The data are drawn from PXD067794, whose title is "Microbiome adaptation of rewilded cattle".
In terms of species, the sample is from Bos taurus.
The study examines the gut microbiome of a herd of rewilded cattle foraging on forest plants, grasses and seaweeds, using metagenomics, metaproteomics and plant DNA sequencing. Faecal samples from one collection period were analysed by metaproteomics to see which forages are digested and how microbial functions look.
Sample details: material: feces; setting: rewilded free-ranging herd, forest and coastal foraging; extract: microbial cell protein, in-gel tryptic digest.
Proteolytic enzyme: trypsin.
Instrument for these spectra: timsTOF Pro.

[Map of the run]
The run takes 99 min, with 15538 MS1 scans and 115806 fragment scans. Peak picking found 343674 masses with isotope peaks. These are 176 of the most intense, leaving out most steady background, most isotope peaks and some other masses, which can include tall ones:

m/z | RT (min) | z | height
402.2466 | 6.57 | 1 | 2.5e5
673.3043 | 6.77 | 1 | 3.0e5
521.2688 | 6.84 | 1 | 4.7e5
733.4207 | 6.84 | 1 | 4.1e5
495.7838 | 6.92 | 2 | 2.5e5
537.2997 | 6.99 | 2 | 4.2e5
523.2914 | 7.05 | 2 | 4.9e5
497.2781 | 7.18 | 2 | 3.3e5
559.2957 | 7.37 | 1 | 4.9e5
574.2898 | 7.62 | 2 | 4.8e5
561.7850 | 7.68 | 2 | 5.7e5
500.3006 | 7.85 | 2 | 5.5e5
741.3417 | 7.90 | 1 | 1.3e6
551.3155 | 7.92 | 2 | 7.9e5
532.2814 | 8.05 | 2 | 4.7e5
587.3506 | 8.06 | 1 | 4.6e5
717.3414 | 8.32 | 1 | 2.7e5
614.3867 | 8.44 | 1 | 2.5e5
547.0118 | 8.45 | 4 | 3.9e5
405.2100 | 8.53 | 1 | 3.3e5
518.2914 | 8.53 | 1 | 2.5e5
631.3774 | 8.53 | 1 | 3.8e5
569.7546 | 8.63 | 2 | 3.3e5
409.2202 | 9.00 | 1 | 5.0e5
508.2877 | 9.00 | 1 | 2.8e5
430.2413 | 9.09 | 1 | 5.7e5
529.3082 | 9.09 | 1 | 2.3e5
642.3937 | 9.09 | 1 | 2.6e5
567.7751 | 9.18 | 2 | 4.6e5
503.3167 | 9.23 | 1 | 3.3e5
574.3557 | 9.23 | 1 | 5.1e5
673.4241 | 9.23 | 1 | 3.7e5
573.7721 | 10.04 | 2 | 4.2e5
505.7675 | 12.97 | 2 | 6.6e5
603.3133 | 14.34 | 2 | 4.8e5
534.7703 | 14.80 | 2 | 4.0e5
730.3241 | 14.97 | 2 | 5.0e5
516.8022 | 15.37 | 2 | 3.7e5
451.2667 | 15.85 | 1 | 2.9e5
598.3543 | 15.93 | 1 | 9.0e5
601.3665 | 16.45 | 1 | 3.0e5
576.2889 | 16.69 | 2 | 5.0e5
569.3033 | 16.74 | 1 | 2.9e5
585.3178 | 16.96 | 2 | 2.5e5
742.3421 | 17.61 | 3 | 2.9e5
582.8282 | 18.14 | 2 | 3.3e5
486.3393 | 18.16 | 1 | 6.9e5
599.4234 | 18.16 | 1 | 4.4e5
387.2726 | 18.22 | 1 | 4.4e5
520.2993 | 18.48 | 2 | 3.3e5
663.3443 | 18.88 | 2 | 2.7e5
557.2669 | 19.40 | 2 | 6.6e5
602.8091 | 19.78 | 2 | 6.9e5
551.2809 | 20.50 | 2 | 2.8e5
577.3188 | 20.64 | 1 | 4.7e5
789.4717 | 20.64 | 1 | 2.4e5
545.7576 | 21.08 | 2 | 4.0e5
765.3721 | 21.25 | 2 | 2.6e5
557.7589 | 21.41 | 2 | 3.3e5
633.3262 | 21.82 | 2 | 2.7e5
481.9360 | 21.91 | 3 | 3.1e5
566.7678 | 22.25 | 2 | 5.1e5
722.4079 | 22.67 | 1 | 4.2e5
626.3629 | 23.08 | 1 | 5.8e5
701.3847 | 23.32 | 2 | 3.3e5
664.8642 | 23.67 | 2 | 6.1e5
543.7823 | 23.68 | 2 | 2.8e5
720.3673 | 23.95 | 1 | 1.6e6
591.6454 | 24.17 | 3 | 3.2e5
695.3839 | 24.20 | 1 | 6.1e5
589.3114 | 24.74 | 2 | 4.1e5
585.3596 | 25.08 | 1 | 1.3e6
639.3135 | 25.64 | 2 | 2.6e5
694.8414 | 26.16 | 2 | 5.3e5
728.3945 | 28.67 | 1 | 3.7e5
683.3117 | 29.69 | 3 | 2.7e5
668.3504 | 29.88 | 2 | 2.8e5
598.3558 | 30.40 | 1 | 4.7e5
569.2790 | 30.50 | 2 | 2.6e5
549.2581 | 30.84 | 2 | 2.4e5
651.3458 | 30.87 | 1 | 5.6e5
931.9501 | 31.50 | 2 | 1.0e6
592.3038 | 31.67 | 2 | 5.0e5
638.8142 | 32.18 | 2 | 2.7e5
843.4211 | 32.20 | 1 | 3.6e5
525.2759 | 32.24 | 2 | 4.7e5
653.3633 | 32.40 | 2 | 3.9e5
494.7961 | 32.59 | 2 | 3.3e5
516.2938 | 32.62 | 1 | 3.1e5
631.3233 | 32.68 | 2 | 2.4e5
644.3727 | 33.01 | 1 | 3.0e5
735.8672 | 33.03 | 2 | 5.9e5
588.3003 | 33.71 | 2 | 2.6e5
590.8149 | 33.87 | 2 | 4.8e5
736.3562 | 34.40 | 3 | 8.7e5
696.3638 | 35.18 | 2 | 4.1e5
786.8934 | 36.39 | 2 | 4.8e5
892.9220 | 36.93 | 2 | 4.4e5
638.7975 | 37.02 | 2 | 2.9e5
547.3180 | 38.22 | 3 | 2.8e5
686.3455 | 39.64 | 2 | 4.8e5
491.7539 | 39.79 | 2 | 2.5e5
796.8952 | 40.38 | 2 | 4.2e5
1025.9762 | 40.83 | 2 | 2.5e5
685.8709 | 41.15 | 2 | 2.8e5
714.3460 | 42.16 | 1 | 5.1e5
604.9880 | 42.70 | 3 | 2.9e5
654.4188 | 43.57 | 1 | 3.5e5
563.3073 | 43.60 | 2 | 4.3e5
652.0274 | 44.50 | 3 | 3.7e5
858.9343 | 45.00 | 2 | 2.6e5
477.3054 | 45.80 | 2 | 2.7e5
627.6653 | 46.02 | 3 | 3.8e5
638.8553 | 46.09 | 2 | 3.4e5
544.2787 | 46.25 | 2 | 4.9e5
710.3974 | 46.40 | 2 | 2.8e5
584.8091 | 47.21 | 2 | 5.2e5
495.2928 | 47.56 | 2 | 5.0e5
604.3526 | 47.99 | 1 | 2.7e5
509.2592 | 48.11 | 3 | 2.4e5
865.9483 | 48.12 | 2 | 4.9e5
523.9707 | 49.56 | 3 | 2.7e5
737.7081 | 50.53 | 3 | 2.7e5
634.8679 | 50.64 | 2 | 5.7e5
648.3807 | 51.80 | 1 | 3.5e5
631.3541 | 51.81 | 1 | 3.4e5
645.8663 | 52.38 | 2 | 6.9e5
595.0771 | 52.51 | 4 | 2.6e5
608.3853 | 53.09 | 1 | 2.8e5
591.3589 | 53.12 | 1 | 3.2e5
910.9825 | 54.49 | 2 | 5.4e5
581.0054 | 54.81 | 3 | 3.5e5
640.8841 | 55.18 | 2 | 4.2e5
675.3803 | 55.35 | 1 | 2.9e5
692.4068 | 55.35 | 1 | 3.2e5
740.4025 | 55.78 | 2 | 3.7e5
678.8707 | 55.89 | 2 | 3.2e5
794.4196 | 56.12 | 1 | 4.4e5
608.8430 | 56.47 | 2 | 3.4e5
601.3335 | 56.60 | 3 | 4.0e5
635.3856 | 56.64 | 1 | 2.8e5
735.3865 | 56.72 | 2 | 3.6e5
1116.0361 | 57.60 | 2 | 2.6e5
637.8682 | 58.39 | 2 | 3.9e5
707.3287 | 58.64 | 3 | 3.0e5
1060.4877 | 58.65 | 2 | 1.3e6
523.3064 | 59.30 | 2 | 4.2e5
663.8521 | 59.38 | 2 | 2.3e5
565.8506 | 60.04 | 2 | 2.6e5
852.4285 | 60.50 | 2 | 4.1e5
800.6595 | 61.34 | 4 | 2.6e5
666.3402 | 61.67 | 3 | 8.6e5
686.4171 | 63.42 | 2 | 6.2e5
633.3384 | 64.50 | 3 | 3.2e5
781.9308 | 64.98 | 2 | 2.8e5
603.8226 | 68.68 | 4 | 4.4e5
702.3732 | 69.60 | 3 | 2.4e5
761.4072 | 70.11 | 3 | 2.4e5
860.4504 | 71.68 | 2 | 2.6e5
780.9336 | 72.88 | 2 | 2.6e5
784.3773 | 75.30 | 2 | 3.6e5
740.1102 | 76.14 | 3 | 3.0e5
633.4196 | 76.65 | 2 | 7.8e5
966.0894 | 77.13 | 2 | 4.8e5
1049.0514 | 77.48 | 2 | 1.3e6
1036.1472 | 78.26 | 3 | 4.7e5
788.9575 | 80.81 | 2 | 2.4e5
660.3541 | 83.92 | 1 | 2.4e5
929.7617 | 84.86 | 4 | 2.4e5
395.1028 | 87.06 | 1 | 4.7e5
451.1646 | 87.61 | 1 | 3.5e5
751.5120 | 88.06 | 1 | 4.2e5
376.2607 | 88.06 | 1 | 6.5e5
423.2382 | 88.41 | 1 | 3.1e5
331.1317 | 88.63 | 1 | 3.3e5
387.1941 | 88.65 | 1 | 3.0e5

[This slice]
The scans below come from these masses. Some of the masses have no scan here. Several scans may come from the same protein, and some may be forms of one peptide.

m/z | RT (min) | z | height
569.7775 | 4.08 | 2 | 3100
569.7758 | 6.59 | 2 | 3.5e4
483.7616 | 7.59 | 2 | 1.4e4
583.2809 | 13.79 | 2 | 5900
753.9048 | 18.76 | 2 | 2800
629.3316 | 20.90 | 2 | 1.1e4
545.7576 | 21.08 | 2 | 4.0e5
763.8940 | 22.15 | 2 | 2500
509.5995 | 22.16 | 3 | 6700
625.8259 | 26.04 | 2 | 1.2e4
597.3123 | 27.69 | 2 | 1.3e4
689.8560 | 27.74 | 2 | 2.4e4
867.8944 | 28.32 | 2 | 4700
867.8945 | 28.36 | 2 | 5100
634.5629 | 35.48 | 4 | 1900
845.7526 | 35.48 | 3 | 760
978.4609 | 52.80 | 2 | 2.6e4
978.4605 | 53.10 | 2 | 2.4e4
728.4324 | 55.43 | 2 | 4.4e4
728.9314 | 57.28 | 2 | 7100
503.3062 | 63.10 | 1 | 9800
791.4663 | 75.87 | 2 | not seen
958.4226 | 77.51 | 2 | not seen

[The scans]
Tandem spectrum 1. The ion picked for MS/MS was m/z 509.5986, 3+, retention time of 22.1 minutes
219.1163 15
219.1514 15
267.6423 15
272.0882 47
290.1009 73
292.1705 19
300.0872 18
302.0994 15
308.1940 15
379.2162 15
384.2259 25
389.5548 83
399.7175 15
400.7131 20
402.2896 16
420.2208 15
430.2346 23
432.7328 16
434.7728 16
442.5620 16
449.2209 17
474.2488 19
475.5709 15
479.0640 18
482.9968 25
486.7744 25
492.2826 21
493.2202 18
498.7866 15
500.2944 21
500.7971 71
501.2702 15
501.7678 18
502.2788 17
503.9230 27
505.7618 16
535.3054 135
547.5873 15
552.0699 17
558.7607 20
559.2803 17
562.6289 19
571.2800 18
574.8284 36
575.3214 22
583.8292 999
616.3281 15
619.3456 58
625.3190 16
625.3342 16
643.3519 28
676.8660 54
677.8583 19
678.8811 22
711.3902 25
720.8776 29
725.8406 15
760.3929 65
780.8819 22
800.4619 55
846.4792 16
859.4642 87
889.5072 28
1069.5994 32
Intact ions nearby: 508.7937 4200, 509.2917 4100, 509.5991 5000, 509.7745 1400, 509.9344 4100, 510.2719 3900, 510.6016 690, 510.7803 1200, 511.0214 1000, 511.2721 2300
Likeliest peptide: SSDAPPLVNEDVKR
Chance of being right: 0.99
Protein: Dolichyl-diphosphooligosaccharide--protein glycosyltransferase subunit 1 (RPN1, A0AAA9TFB6)
What each peak is: b(3)-H2O (272.0882) | b(3) (290.1009) | int(PPL) (308.1940) | y(3) (402.2896) | y(7)++ (430.2346) | y(8)++ (486.7744) | prec-NH3+++ (503.9230) | y(9)++ (535.3054) | y(10)-H2O++ (574.8284) | y(10)-NH3++ (575.3214) | y(10)++ (583.8292) | y(11)++ (619.3456) | y(12)++ (676.8660) | y(6) (760.3929) | y(7) (859.4642) | y(9) (1069.5994)

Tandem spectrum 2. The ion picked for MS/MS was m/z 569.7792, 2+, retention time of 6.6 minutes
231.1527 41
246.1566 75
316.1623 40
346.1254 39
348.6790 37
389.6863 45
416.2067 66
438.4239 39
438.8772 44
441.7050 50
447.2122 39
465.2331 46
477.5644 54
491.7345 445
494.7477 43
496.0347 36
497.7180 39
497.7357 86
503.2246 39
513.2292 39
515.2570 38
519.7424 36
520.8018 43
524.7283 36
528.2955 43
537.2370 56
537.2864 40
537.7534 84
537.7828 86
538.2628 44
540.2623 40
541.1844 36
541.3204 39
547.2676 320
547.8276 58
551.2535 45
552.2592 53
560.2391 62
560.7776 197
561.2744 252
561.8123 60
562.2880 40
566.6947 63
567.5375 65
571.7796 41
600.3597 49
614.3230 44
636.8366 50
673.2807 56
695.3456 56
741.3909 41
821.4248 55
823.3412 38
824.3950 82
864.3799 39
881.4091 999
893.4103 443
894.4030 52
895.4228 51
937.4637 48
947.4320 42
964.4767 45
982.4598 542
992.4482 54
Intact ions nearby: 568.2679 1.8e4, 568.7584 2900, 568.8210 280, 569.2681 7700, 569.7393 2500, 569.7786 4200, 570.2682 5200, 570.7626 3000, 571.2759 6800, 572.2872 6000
Likeliest peptide: [Carbamidomethyl]-VTGENDKYR
Chance of being right: 0.80
Protein: Fibrinogen gamma chain (FGG, F1MGU7), if the peptide is right
What each peak is: y(8)++ (491.7345) | prec-H2O++ (560.7776) | prec-NH3++ (561.2744) | b(6) (673.2807) | y(5) (695.3456) | y(6) (824.3950) | y(7)-NH3 (864.3799) | y(7) (881.4091) | y(8) (982.4598)

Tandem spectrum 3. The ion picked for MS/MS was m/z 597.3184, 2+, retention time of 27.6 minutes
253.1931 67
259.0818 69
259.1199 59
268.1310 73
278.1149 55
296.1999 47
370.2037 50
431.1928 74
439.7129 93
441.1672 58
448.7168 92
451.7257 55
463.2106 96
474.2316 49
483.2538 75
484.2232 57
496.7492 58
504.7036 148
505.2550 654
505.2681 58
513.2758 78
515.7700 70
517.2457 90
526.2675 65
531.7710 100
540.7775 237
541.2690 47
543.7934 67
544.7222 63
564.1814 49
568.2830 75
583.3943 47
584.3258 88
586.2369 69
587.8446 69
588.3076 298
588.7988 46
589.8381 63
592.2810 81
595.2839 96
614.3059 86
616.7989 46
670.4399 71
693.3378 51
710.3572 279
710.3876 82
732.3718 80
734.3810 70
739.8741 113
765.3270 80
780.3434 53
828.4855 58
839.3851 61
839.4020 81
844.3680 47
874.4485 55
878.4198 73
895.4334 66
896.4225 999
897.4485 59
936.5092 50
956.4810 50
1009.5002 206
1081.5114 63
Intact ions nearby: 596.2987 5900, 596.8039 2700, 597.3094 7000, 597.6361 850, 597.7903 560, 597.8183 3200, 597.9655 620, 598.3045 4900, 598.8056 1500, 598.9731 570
Likeliest peptide: LAIGEGQQHQL
Chance of being right: 0.99
Protein: Fibrinogen gamma chain (FGG, F1MGU7)
What each peak is: y(8)-H2O++ (439.7129) | y(8)++ (448.7168) | y(9)-NH3++ (496.7492) | y(9)++ (505.2550) | b(10)++ (531.7710) | y(10)++ (540.7775) | prec-H2O++ (588.3076) | prec-NH3++ (588.7988) | y(6)-NH3 (693.3378) | y(6) (710.3572) | y(7) (839.4020) | y(8)-H2O (878.4198) | y(8) (896.4225) | y(9) (1009.5002)

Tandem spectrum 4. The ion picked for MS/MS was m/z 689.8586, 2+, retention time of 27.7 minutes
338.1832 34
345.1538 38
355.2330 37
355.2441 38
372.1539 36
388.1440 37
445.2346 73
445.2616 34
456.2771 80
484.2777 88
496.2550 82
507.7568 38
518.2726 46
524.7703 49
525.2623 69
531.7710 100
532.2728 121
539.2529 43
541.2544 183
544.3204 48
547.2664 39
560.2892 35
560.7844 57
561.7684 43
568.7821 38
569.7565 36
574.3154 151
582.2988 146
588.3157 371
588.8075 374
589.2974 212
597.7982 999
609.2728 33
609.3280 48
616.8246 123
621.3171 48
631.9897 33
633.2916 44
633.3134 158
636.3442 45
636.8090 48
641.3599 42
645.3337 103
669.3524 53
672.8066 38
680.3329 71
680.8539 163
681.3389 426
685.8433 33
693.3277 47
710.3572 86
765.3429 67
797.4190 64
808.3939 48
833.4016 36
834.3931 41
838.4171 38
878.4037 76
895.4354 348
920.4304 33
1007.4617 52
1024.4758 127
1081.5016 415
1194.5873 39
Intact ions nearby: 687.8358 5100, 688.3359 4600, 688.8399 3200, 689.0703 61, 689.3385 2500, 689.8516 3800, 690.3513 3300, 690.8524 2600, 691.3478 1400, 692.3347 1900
Relative to scan 3, this peptide measures about 185.08 Da heavier. The peaks in common include scan 3's b(10)++. Moved by the same mass, divided by the ion's charge: that scan's y(6) to 895.4354 (y(9) here), y(7) to 1024.4758 (y(10) here), y(8) to 1081.5016 (y(11) here), y(8)++ to 541.2544 (y(11)++ here), y(9) to 1194.5873 (y(12) here).
Likeliest peptide: LAIGEGQQHQLGGA
Chance of being right: 0.99
Protein: Fibrinogen gamma chain (FGG, F1MGU7)
What each peak is: b(4) (355.2330) | int(GEGQ) (372.1539) | y(5) (445.2346) | b(5) (484.2777) | b(10)++ (531.7710) | b(10)++ 13C (532.2728) | y(11)++ (541.2544) | y(6) (582.2988) | b(11)++ (588.3157) | y(12)++ (597.7982) | b(12)++ (616.8246) | y(13)++ (633.3134) | a(7) (641.3599) | b(13)++ (645.3337) | b(7) (669.3524) | prec-H2O++ (680.8539) | prec-NH3++ (681.3389) | y(7)-NH3 (693.3277) | y(7) (710.3572) | b(8) (797.4190) | y(8) (838.4171) | y(9)-NH3 (878.4037) | y(9) (895.4354) | y(10)-NH3 (1007.4617) | y(10) (1024.4758) | y(11) (1081.5016) | y(12) (1194.5873)

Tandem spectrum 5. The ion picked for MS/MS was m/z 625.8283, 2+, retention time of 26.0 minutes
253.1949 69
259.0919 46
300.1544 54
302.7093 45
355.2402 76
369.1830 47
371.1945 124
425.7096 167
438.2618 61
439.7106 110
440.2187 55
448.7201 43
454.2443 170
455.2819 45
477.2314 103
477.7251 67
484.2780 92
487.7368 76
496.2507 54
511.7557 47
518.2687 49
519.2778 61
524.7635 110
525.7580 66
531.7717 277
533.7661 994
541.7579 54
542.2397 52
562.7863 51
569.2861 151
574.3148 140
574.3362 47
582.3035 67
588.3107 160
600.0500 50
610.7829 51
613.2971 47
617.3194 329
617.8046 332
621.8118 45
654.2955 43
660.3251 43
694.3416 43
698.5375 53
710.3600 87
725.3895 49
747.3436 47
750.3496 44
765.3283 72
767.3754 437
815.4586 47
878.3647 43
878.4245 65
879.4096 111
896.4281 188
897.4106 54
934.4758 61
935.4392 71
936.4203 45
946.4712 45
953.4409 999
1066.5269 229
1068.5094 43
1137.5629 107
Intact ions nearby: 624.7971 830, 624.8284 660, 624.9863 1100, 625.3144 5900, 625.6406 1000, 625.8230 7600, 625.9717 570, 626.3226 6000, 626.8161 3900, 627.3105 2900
Relative to scan 3, the neutral mass is about 57.02 Da heavier. Shared peaks include scan 3's b(10)++. Shifted by that mass, divided by the ion's charge: that scan's y(6) to 767.3754 (y(7) here), y(7) to 896.4281 (y(8) here), y(8) to 953.4409 (y(9) here), y(8)++ to 477.2314 (y(9)++ here), y(9) to 1066.5269 (y(10) here).
Likeliest peptide: LAIGEGQQHQLG
Chance of being right: 0.99
Protein: Fibrinogen gamma chain (FGG, F1MGU7)
What each peak is: y(3)-NH3 (300.1544) | b(4) (355.2402) | int(AIGE) (371.1945) | y(8)-H2O++ (439.7106) | y(8)++ (448.7201) | y(4) (454.2443) | y(9)++ (477.2314) | b(5) (484.2780) | y(10)-H2O++ (524.7635) | b(10)++ (531.7717) | y(10)++ (533.7661) | y(11)++ (569.2861) | y(5) (582.3035) | b(11)++ (588.3107) | prec-NH3++ (617.3194) | y(6) (710.3600) | y(7)-NH3 (750.3496) | y(7) (767.3754) | y(8)-H2O (878.4245) | y(8)-NH3 (879.4096) | y(8) (896.4281) | b(9) (934.4758) | y(9)-H2O (935.4392) | y(9)-NH3 (936.4203) | y(9) (953.4409) | y(10) (1066.5269) | y(11) (1137.5629)

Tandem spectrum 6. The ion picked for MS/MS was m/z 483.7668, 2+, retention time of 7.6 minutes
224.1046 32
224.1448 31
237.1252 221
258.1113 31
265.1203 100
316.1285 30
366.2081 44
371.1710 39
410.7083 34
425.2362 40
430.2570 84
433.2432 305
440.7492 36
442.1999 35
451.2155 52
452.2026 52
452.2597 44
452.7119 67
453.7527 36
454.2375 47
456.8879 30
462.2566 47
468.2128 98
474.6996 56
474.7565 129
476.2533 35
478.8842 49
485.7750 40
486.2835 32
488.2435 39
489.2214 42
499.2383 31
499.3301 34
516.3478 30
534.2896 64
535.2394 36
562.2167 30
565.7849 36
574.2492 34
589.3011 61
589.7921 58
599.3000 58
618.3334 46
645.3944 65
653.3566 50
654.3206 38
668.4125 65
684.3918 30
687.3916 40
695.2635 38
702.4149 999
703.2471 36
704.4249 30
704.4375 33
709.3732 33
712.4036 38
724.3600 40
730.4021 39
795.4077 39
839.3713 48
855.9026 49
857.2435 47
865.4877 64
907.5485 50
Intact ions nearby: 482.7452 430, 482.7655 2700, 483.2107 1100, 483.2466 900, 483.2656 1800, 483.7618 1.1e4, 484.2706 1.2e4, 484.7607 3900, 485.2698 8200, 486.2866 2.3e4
Likeliest peptide: TYGEQLKK
Chance of being right: 0.95
Protein: Interferon-induced GTP-binding protein Mx1 (MX1, P79135)
What each peak is: a(2) (237.1252) | int(EQ) (258.1113) | b(2) (265.1203) | b(7)++ (410.7083) | y(7)++ (433.2432) | prec-H2O++ (474.7565) | y(4)-NH3 (499.3301) | y(4) (516.3478) | b(5)-NH3 (562.2167) | y(5) (645.3944) | y(6)-H2O (684.3918) | y(6) (702.4149) | y(7) (865.4877)

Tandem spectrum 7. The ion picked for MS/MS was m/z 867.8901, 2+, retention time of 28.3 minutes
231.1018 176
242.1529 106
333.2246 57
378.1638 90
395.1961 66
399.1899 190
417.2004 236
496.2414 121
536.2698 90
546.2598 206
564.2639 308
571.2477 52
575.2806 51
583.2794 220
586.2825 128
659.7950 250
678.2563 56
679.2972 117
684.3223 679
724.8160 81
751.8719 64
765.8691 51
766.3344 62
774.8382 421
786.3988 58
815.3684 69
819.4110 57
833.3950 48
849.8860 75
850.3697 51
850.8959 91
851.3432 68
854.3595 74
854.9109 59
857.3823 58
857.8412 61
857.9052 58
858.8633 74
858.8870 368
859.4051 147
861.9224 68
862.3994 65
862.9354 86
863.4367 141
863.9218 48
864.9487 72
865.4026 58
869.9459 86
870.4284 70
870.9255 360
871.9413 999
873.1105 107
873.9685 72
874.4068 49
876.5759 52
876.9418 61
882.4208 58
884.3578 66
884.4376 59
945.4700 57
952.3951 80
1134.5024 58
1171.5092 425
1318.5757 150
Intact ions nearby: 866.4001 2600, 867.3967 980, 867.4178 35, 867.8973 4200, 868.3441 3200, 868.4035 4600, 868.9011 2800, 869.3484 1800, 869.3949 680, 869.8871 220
Likeliest peptide: SVTEFN[Deamidated]GDTVTSTM[Oxidation]TK
Chance of being right: 0.98
Protein: Fatty acid-binding protein, liver (FABP1, P80425)
What each peak is: y(3)-NH3 (378.1638) | y(3) (395.1961) | b(4)-H2O (399.1899) | b(4) (417.2004) | y(4) (496.2414) | a(5) (536.2698) | b(5)-H2O (546.2598) | b(5) (564.2639) | y(5) (583.2794) | y(12)++ (659.7950) | b(6) (679.2972) | y(6) (684.3223) | y(14)-NH3++ (766.3344) | y(14)++ (774.8382) | y(15)-H2O++ (815.3684) | b(8) (851.3432) | prec-H2O++ (858.8870) | y(8) (884.4376) | b(9) (952.3951) | b(11)-H2O (1134.5024) | y(11) (1171.5092) | y(12) (1318.5757)

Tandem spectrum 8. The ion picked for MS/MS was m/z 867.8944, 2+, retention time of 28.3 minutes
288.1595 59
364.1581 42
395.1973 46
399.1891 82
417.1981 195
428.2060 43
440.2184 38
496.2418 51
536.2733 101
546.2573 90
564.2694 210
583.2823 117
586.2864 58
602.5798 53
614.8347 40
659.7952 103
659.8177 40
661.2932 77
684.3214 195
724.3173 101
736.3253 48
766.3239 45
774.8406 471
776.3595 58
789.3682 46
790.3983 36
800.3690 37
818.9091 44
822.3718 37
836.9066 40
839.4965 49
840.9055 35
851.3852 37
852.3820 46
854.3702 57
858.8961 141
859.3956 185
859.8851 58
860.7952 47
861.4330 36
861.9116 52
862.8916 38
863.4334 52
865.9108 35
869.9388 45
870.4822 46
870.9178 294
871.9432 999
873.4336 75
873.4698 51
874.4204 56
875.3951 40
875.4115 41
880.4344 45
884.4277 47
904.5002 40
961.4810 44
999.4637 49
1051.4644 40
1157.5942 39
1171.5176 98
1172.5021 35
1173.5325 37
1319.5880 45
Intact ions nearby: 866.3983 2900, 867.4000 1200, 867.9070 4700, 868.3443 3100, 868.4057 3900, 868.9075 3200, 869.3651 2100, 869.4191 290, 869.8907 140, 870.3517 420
The same precursor as scan 7 and at about the same time. The peaks in common include scan 7's y(3), y(4), y(5), y(6), y(8), y(11), y(12)++ and y(14)++.
Likeliest peptide: SVTEFN[Deamidated]GDTVTSTM[Oxidation]TK
Chance of being right: 0.95
Protein: Fatty acid-binding protein, liver (FABP1, P80425)
What each peak is: b(3) (288.1595) | y(3) (395.1973) | b(4)-H2O (399.1891) | b(4) (417.1981) | y(4) (496.2418) | a(5) (536.2733) | b(5)-H2O (546.2573) | b(5) (564.2694) | y(5) (583.2823) | y(12)++ (659.7952) | b(6)-H2O (661.2932) | y(6) (684.3214) | y(13)++ (724.3173) | b(7) (736.3253) | y(14)-NH3++ (766.3239) | y(14)++ (774.8406) | prec-H2O++ (858.8961) | prec-H2O++ 13C (859.3956) | y(8) (884.4277) | y(9) (999.4637) | b(10) (1051.4644) | y(11) (1171.5176)

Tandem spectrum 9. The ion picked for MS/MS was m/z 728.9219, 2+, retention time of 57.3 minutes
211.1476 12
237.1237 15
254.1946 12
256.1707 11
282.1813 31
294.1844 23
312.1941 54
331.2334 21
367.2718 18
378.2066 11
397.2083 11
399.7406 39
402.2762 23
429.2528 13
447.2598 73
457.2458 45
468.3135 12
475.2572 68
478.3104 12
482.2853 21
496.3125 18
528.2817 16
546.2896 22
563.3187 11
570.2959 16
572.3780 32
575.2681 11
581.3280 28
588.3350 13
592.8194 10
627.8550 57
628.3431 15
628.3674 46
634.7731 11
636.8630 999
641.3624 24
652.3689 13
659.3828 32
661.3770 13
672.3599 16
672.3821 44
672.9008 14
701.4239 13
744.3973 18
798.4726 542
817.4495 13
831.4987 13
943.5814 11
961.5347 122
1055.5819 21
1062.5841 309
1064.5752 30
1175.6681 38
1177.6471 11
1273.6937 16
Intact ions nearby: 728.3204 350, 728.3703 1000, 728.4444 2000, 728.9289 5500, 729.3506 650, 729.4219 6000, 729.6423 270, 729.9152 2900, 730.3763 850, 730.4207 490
Likeliest peptide: LAPITYPQ[Deamidated]GLALAK
Chance of being right: 0.99
Protein: Ras-related C3 botulinum toxin substrate 2 (RAC2, Q9TU25)
What each peak is: b(3) (282.1813) | int(PIT) (312.1941) | y(3) (331.2334) | int(PQ[Deamidated]GL) (397.2083) | y(8)++ (399.7406) | y(4) (402.2762) | int(PITY) (475.2572) | b(5) (496.3125) | y(6) (572.3780) | int(PQ[Deamidated]GLAL) (581.3280) | y(11)++ (588.3350) | y(12)-H2O++ (627.8550) | y(12)-NH3++ (628.3431) | y(12)++ (636.8630) | b(6)-H2O (641.3624) | b(6) (659.3828) | y(13)++ (672.3821) | y(7) (701.4239) | y(8) (798.4726) | y(9) (961.5347) | b(10) (1055.5819) | y(10) (1062.5841) | y(11) (1175.6681)

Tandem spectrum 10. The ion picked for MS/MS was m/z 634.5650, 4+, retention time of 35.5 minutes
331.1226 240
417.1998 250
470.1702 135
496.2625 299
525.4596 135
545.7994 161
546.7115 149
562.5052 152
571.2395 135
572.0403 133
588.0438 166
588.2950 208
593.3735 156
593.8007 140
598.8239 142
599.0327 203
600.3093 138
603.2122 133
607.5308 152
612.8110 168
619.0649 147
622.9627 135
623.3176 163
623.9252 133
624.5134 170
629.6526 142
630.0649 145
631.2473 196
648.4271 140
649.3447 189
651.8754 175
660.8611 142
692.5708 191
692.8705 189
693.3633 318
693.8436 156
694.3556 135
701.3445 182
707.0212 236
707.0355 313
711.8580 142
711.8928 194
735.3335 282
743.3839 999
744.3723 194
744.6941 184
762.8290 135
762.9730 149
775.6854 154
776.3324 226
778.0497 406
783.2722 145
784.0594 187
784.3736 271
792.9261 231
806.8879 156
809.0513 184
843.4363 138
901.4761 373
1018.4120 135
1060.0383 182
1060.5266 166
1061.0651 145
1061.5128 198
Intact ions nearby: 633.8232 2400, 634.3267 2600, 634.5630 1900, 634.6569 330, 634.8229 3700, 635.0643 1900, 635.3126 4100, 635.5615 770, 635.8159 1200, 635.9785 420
Likeliest peptide: SVTEFNGDTVTSTM[Oxidation]TKGDVVFKR
Chance of being right: 0.90
Protein: Fatty acid-binding protein, liver (FABP1, P80425)
What each peak is: b(4) (417.1998) | y(21)++++ (588.0438) | y(21)++++ 13C (588.2950) | y(10)++ (598.8239) | y(22)++++ (612.8110) | prec-H2O++++ (630.0649) | y(5) (648.4271) | y(11)++ (649.3447) | y(12)++ (692.8705) | y(19)+++ (707.0212) | b(7) (735.3335) | y(13)++ (743.3839) | y(14)++ (792.9261) | y(15)++ (843.4363) | y(19)++ (1060.0383)

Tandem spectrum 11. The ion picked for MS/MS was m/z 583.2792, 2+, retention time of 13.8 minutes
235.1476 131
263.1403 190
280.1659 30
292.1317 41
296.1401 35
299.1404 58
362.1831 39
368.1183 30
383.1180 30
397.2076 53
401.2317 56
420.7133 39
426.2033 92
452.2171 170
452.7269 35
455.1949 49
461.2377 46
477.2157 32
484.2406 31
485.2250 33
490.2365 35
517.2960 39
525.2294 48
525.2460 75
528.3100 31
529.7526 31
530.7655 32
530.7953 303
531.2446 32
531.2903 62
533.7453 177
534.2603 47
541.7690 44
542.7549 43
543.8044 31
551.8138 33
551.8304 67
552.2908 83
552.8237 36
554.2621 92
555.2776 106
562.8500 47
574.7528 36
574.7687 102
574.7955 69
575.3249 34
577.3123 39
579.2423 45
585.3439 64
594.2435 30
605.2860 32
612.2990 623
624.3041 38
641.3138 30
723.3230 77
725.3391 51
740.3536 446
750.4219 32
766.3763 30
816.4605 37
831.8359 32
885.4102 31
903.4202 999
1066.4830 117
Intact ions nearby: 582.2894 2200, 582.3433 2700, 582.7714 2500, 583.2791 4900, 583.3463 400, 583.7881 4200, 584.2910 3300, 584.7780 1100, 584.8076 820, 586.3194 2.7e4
Likeliest peptide: VYYQGGTYSK
Chance of being right: 0.99
Protein: Fibrinogen gamma chain (FGG, F1MGU7)
What each peak is: a(2) (235.1476) | b(2) (263.1403) | int(YQ) (292.1317) | y(3) (397.2076) | b(3) (426.2033) | y(8)++ (452.2171) | int(YYQ) (455.1949) | y(9)-NH3++ (525.2294) | y(9)++ (533.7453) | b(4) (554.2621) | y(5) (555.2776) | prec-NH3++ (574.7687) | y(6) (612.2990) | y(7)-NH3 (723.3230) | y(7) (740.3536) | y(8)-H2O (885.4102) | y(8) (903.4202) | y(9) (1066.4830)

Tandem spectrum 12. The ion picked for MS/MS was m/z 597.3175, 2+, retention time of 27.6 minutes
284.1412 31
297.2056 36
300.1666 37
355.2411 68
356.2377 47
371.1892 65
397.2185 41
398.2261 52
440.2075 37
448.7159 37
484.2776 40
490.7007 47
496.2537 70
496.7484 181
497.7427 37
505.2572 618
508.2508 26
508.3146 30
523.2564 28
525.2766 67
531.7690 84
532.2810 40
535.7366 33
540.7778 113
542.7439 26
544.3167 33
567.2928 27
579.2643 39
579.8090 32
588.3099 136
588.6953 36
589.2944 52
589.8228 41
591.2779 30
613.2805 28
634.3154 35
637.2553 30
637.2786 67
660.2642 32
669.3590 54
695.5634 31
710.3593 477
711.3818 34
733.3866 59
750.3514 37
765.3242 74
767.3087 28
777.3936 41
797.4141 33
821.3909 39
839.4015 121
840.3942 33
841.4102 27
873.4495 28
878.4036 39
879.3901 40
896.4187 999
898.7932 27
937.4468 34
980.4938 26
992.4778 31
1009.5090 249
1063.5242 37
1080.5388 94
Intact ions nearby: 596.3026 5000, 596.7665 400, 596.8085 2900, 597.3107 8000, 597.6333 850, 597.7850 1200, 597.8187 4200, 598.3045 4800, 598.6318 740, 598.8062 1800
The same precursor as scan 3 and at about the same time. The peaks in common include that scan's b(10)++, y(6), y(7), y(8), y(8)++, y(9), y(9)++ and y(10)++.
Likeliest peptide: LAIGEGQQHQL
Chance of being right: 0.99
Protein: Fibrinogen gamma chain (FGG, F1MGU7)
What each peak is: b(4) (355.2411) | y(3) (397.2185) | y(8)-NH3++ (440.2075) | y(8)++ (448.7159) | b(5) (484.2776) | y(9)-H2O++ (496.2537) | y(9)-NH3++ (496.7484) | y(9)++ (505.2572) | y(4)-NH3 (508.2508) | b(10)-NH3++ (523.2564) | y(4) (525.2766) | b(10)++ (531.7690) | y(10)++ (540.7778) | prec-H2O++ (588.3099) | b(7) (669.3590) | y(6) (710.3593) | b(8) (797.4141) | y(7)-H2O (821.3909) | y(7) (839.4015) | y(8)-H2O (878.4036) | y(8)-NH3 (879.3901) | y(8) (896.4187) | y(9)-NH3 (992.4778) | y(9) (1009.5090) | y(10)-NH3 (1063.5242) | y(10) (1080.5388)

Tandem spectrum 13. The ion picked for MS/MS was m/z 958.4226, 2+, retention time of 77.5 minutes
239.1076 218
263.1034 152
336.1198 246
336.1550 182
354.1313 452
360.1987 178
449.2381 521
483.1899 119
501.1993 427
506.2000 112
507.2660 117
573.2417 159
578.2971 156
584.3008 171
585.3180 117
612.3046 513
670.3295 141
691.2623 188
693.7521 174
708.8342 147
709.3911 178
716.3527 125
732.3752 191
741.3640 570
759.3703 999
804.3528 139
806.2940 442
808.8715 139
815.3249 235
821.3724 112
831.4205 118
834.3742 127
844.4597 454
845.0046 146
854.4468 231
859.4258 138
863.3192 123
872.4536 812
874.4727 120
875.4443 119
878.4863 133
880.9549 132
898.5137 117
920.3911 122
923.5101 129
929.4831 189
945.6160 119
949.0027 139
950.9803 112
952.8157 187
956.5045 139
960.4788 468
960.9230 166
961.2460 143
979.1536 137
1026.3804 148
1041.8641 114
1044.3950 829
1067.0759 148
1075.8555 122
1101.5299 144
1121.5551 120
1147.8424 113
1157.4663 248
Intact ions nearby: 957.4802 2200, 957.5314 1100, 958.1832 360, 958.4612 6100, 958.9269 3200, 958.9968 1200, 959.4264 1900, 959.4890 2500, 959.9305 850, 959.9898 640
Likeliest peptide: LTYAYFIGGDAGDAFDGY
Chance of being right: 0.90
Protein: Fibrinogen gamma chain (FGG, F1MGU7)
What each peak is: int(FD) (263.1034) | y(3)-H2O (336.1198) | int(TYA) (336.1550) | y(3) (354.1313) | b(3)-H2O (360.1987) | b(4) (449.2381) | y(4)-H2O (483.1899) | y(4) (501.1993) | b(5) (612.3046) | b(6)-H2O (741.3640) | b(6) (759.3703) | y(8) (815.3249) | a(7) (844.4597) | b(7)-H2O (854.4468) | b(7) (872.4536) | b(8) (929.4831) | y(11)-H2O (1026.3804) | y(11) (1044.3950) | b(10) (1101.5299) | y(12) (1157.4663)

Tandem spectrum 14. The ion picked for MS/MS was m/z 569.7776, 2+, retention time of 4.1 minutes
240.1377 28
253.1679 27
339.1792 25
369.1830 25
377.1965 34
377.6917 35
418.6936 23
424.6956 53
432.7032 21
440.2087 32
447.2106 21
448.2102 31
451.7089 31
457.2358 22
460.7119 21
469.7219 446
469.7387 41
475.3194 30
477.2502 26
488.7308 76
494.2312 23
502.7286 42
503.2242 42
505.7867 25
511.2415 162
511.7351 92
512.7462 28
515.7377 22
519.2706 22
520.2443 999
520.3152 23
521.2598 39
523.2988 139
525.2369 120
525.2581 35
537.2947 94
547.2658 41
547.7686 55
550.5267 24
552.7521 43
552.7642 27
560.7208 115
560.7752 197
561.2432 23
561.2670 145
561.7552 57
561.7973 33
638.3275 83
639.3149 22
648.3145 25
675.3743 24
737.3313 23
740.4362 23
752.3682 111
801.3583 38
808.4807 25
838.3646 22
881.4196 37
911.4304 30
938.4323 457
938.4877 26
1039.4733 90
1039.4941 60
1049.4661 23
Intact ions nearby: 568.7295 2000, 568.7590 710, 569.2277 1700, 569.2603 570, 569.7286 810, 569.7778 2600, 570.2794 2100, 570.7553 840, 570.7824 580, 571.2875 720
Likeliest peptide: VTGENDK[Carbamidomethyl]YR
Chance of being right: 0.70
Protein: Fibrinogen gamma chain (FGG, F1MGU7), if the peptide is right
What each peak is: b(3)-H2O (240.1377) | b(4)-H2O (369.1830) | y(6)-NH3++ (432.7032) | y(7)-H2O++ (460.7119) | y(7)++ (469.7219) | y(8)-H2O++ (511.2415) | y(8)-NH3++ (511.7351) | y(8)++ (520.2443) | y(3) (523.2988) | prec-H2O++ (560.7752) | prec-NH3++ (561.2670) | y(4) (638.3275) | y(5) (752.3682) | y(6) (881.4196) | y(7) (938.4323) | y(8) (1039.4733)

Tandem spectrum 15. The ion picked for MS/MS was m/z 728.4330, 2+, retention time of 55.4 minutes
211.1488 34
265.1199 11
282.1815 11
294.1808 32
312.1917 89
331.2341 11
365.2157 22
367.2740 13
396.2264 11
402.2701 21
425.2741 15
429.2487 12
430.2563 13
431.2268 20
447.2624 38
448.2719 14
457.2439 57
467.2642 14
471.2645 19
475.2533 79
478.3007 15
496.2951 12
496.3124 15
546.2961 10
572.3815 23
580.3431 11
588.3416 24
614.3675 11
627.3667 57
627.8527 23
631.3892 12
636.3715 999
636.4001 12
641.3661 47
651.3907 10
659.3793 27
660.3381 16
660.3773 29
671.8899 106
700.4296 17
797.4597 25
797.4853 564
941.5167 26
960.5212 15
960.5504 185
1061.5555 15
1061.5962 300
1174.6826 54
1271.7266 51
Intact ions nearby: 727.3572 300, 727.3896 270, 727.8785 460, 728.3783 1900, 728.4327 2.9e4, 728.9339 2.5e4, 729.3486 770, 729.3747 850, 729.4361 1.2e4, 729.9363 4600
Against scan 9, this peptide measures about 0.98 Da lighter. The peaks in common include that scan's b(3), b(5), b(6), y(3), y(4) and y(6). Shifted by that mass: that scan's y(7) to 700.4296, y(8) to 797.4853, y(9) to 960.5504, y(10) to 1061.5962, y(11) to 1174.6826.
Likeliest peptide: LAPITYPQGLALAK
Chance of being right: 0.99
Protein: Ras-related C3 botulinum toxin substrate 2 (RAC2, Q9TU25)
What each peak is: int(TY) (265.1199) | b(3) (282.1815) | int(PIT-H2O) (294.1808) | int(PIT) (312.1917) | y(3) (331.2341) | int(PQGL) (396.2264) | y(4) (402.2701) | int(PQGLA) (467.2642) | int(PITY) (475.2533) | b(5)-H2O (478.3007) | b(5) (496.3124) | y(6) (572.3815) | int(PQGLAL) (580.3431) | y(12)-H2O++ (627.3667) | y(12)-NH3++ (627.8527) | y(12)++ (636.3715) | b(6)-H2O (641.3661) | b(6) (659.3793) | y(13)++ (671.8899) | y(7) (700.4296) | y(8) (797.4853) | b(9) (941.5167) | y(9) (960.5504) | y(10) (1061.5962) | y(11) (1174.6826) | y(12) (1271.7266)

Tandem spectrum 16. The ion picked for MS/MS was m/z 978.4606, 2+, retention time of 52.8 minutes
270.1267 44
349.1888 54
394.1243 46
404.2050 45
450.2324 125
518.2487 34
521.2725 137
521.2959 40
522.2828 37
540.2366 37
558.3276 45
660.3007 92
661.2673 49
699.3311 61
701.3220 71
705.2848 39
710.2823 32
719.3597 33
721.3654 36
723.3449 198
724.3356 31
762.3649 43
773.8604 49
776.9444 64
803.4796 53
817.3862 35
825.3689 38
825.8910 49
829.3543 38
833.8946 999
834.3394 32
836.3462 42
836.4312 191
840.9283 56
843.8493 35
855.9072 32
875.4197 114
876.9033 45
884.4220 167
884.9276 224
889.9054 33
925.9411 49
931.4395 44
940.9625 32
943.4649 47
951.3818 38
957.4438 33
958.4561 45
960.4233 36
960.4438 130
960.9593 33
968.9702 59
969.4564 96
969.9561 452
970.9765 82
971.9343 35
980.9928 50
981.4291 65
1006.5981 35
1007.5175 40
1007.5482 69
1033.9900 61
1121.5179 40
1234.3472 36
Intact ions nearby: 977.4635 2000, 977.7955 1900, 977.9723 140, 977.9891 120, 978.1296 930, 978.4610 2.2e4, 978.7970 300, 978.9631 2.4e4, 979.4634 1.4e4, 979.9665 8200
Likeliest peptide: TSTPNGYDNGIIWATW[Dioxidation]K
Chance of being right: 0.15
Not ruled out: TSTPNGYDNGIIW[Dioxidation]ATWK (0.15)
Protein: Fibrinogen gamma chain (FGG, F1MGU7), if the peptide is right
What each peak is under the best match: b(6)-H2O (540.2366) | y(5) (723.3449) | y(14)++ (833.8946) | b(8) (836.3462) | y(6) (836.4312) | y(15)-H2O++ (875.4197) | y(15)++ (884.4220) | y(15)++ 13C (884.9276) | prec-H2O++ (969.4564) | prec-NH3++ (969.9561)

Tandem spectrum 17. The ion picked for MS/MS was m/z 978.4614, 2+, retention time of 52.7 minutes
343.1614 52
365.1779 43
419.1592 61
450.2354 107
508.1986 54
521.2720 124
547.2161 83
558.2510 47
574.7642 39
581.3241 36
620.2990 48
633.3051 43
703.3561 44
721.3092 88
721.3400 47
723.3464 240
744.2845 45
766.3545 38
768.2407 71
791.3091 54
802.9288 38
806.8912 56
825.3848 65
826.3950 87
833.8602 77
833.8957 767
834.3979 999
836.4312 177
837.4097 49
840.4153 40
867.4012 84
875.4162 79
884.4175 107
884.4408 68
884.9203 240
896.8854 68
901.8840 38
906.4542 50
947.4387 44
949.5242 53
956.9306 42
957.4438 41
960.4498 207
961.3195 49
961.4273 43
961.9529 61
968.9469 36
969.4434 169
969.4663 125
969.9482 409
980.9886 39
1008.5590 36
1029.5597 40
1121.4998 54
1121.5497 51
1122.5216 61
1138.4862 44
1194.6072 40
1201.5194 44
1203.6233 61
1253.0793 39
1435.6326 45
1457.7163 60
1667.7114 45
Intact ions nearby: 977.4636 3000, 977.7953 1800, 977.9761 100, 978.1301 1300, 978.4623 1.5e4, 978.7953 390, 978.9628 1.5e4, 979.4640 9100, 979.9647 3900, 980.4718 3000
Likeliest peptide: TSTPNGYDNGIIWATW[Dioxidation]K
Chance of being right: 0.35
Not ruled out: TSTPNGYDNGIIW[Dioxidation]ATWK (0.05)
Protein: Fibrinogen gamma chain (FGG, F1MGU7), if the peptide is right
What each peak is under the best match: y(2) (365.1779) | int(PNGYD) (547.2161) | b(6) (558.2510) | b(7) (721.3092) | y(5) (723.3464) | y(14)-NH3++ (825.3848) | y(14)++ (833.8957) | y(14)++ 13C (834.3979) | y(6) (836.4312) | y(15)-H2O++ (875.4162) | y(15)++ (884.4175) | y(7) (949.5242) | prec-H2O++ (969.4663) | prec-NH3++ (969.9482)

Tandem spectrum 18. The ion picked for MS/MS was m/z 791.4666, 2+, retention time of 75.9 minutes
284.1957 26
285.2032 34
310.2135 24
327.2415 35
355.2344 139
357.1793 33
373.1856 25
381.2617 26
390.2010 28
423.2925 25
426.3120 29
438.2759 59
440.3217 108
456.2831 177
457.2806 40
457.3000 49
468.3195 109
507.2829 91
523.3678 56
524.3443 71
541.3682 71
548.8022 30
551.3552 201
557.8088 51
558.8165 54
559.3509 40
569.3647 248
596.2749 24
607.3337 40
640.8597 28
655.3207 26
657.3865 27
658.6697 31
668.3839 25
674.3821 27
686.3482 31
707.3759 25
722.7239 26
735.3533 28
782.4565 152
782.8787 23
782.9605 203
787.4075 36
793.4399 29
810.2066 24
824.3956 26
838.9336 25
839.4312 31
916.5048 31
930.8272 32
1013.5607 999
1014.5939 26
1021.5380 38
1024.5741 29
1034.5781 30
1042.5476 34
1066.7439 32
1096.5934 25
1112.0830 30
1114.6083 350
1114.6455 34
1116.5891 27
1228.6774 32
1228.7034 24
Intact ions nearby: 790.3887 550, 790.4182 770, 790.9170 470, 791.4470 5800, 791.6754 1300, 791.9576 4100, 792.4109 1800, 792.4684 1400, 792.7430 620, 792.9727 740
Likeliest peptide: unassigned

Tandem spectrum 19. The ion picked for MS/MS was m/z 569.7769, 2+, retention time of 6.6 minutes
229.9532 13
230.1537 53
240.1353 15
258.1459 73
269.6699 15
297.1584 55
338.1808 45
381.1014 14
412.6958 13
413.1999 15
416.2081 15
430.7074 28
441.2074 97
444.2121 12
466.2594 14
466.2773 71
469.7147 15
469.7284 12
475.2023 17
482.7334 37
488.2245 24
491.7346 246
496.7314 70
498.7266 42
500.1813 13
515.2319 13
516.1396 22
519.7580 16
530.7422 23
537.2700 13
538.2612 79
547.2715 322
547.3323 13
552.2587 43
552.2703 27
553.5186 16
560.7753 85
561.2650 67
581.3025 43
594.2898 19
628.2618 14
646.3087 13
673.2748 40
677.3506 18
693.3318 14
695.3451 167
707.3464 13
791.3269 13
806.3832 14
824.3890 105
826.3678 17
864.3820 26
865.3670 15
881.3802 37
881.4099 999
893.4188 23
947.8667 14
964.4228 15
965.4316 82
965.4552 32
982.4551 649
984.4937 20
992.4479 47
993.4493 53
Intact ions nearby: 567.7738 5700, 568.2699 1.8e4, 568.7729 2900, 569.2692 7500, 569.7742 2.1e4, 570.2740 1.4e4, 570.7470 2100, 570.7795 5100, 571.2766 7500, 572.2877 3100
Likeliest peptide: [Carbamidomethyl]-VTGENDKYR
Chance of being right: 0.80
Protein: Fibrinogen gamma chain (FGG, F1MGU7), if the peptide is right
What each peak is: a(2) (230.1537) | b(2)-H2O (240.1353) | b(2) (258.1459) | b(3)-H2O (297.1584) | y(2) (338.1808) | y(6)++ (412.6958) | y(7)++ (441.2074) | b(4) (444.2121) | y(3) (466.2773) | y(8)-H2O++ (482.7334) | y(8)++ (491.7346) | prec-H2O++ (560.7753) | prec-NH3++ (561.2650) | y(4) (581.3025) | b(6) (673.2748) | y(5) (695.3451) | y(6)-H2O (806.3832) | y(6) (824.3890) | y(7)-NH3 (864.3820) | y(7) (881.4099) | b(8) (964.4228) | y(8)-NH3 (965.4316) | y(8) (982.4551)

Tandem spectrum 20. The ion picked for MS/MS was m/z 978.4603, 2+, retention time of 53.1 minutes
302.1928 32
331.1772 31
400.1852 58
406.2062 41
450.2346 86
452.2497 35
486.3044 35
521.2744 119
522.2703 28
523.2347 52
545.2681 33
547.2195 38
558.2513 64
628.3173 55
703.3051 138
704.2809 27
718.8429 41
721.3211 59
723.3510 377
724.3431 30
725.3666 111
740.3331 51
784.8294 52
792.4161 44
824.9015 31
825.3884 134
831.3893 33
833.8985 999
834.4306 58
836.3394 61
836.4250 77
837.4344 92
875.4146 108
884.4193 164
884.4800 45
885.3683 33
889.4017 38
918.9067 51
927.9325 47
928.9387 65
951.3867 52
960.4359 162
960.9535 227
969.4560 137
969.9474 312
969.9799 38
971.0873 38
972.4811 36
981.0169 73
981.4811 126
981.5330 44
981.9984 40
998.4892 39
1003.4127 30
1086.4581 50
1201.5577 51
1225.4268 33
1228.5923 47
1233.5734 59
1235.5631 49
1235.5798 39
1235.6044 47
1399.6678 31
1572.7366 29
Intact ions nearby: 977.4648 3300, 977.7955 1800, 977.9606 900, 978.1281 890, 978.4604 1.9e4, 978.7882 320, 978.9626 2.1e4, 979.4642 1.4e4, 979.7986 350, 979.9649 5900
Likeliest peptide: TSTPNGYDNGIIWATW[Dioxidation]K
Chance of being right: 0.40
Not ruled out: TSTPNGYDNGIIW[Dioxidation]ATWK (0.40)
Protein: Fibrinogen gamma chain (FGG, F1MGU7), if the peptide is right
What each peak is under the best match: int(STPN) (400.1852) | b(6) (558.2513) | b(7)-H2O (703.3051) | b(7)-NH3 (704.2809) | b(7) (721.3211) | y(5) (723.3510) | y(14)-H2O++ (824.9015) | y(14)-NH3++ (825.3884) | y(14)++ (833.8985) | b(8) (836.3394) | y(6) (836.4250) | y(15)-H2O++ (875.4146) | y(15)++ (884.4193) | y(16)++ (927.9325) | prec-H2O++ (969.4560) | prec-NH3++ (969.9474) | b(12) (1233.5734) | y(10) (1235.6044)

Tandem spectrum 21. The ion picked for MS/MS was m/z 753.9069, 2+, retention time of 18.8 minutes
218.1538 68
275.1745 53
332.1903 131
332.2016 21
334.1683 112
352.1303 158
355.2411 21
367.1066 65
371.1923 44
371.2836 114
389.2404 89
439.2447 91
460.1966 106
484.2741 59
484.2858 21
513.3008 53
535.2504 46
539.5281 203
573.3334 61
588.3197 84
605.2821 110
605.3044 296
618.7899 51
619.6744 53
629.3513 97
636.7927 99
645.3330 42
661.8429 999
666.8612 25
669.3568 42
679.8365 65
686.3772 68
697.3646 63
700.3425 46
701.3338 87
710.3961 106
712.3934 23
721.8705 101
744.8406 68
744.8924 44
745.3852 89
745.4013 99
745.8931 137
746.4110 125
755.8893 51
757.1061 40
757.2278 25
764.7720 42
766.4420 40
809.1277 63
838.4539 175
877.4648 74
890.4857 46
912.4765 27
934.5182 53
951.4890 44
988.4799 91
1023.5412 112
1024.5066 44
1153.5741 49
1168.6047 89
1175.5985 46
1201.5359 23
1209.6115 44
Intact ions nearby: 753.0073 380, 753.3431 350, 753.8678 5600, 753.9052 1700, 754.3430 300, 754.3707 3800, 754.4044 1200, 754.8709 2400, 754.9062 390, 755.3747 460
Compared with scan 4, this peptide measures about 128.10 Da heavier. Recurring here: that scan's b(5), b(7), b(11)++ and b(13)++. Moved by the same mass: scan 4's y(5) to 573.3334 (y(6) here), y(6) to 710.3961 (y(7) here), y(7) to 838.4539 (y(8) here), y(9) to 1023.5412 (y(10) here), y(11) to 1209.6115 (y(12) here).
Likeliest peptide: LAIGEGQQHQLGGAK
Chance of being right: 0.99
Protein: Fibrinogen gamma chain (FGG, F1MGU7)
What each peak is: y(2) (218.1538) | y(3) (275.1745) | y(4) (332.1903) | int(AIGE) (371.1923) | b(5) (484.2741) | y(6) (573.3334) | b(11)++ (588.3197) | y(12)++ (605.3044) | b(13)++ (645.3330) | y(13)++ (661.8429) | b(7) (669.3568) | y(14)++ (697.3646) | y(7) (710.3961) | prec-H2O++ (744.8924) | prec-NH3++ (745.3852) | prec-NH3++ 13C (745.8931) | y(8) (838.4539) | y(10) (1023.5412) | b(11) (1175.5985) | y(12) (1209.6115)

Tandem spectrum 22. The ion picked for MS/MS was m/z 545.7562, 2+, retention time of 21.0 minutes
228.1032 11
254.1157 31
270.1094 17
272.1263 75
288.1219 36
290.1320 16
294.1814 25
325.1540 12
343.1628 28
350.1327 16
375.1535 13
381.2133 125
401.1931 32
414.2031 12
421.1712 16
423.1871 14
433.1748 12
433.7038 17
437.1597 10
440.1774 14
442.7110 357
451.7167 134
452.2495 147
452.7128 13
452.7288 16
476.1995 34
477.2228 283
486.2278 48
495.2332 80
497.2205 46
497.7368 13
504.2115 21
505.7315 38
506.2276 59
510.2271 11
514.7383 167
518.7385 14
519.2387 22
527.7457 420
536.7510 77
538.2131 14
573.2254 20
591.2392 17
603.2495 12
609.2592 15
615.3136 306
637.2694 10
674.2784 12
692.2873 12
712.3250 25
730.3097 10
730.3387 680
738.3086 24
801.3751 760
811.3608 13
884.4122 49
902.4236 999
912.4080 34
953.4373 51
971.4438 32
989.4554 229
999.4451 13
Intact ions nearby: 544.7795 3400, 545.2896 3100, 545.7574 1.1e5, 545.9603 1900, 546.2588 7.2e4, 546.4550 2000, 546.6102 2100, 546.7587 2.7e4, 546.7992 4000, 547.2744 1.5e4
Likeliest peptide: TSTADYASFK
Chance of being right: 0.99
Protein: Fibrinogen gamma chain (FGG, F1MGU7)
What each peak is: b(3)-H2O (272.1263) | b(3) (290.1320) | y(2) (294.1814) | b(4)-H2O (343.1628) | int(ADY) (350.1327) | int(STAD) (375.1535) | y(3) (381.2133) | y(7)++ (401.1931) | int(ADYA) (421.1712) | y(8)-H2O++ (442.7110) | y(8)++ (451.7167) | y(4) (452.2495) | b(5) (476.1995) | y(9)-H2O++ (486.2278) | y(9)++ (495.2332) | prec-H2O++ (536.7510) | y(5) (615.3136) | b(7)-H2O (692.2873) | y(6)-H2O (712.3250) | y(6) (730.3387) | y(7) (801.3751) | y(8)-H2O (884.4122) | y(8) (902.4236) | y(9)-H2O (971.4438) | y(9) (989.4554)

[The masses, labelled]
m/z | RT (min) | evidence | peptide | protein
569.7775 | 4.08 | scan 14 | VTGENDK[Carbamidomethyl]YR (uncertain) | FGG, if the peptide is right
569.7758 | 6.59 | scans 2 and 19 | [Carbamidomethyl]-VTGENDKYR (uncertain) | FGG, if the peptide is right
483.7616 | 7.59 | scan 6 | TYGEQLKK | MX1
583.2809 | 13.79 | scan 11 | VYYQGGTYSK | FGG
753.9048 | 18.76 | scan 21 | LAIGEGQQHQLGGAK | FGG
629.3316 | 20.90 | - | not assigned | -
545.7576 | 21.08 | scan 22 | TSTADYASFK | FGG
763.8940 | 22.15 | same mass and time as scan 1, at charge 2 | SSDAPPLVNEDVKR | RPN1
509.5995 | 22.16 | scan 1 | SSDAPPLVNEDVKR | RPN1
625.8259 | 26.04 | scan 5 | LAIGEGQQHQLG | FGG
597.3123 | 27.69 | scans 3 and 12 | LAIGEGQQHQL | FGG
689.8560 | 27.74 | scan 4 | LAIGEGQQHQLGGA | FGG
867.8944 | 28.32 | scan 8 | SVTEFN[Deamidated]GDTVTSTM[Oxidation]TK | FABP1
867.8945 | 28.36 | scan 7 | SVTEFN[Deamidated]GDTVTSTM[Oxidation]TK | FABP1
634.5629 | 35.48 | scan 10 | SVTEFNGDTVTSTM[Oxidation]TKGDVVFKR | FABP1
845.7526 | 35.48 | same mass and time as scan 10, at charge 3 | SVTEFNGDTVTSTM[Oxidation]TKGDVVFKR | FABP1
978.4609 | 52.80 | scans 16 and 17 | TSTPNGYDNGIIWATW[Dioxidation]K (only a guess) | FGG, if the peptide is right
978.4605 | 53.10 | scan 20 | TSTPNGYDNGIIWATW[Dioxidation]K (only a guess) | FGG, if the peptide is right
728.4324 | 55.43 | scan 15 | LAPITYPQGLALAK | RAC2
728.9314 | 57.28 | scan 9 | LAPITYPQ[Deamidated]GLALAK | RAC2
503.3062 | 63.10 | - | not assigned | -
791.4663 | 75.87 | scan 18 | not assigned | -
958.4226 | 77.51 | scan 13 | LTYAYFIGGDAGDAFDGY | FGG

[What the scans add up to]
- Scans 3, 4, 5, 11, 12, 13, 21 and 22: 7 peptides of Fibrinogen gamma chain (FGG, F1MGU7). These scans cover residues 281-290, 300-317, 371-380 and 416-430 of its 443 residues. Scans 2, 14, 16, 17, 19 and 20 may belong here too.
- Scans 7, 8 and 10: 2 peptides of Fatty acid-binding protein, liver (FABP1, P80425). These scans cover residues 100-122 of its 127 residues.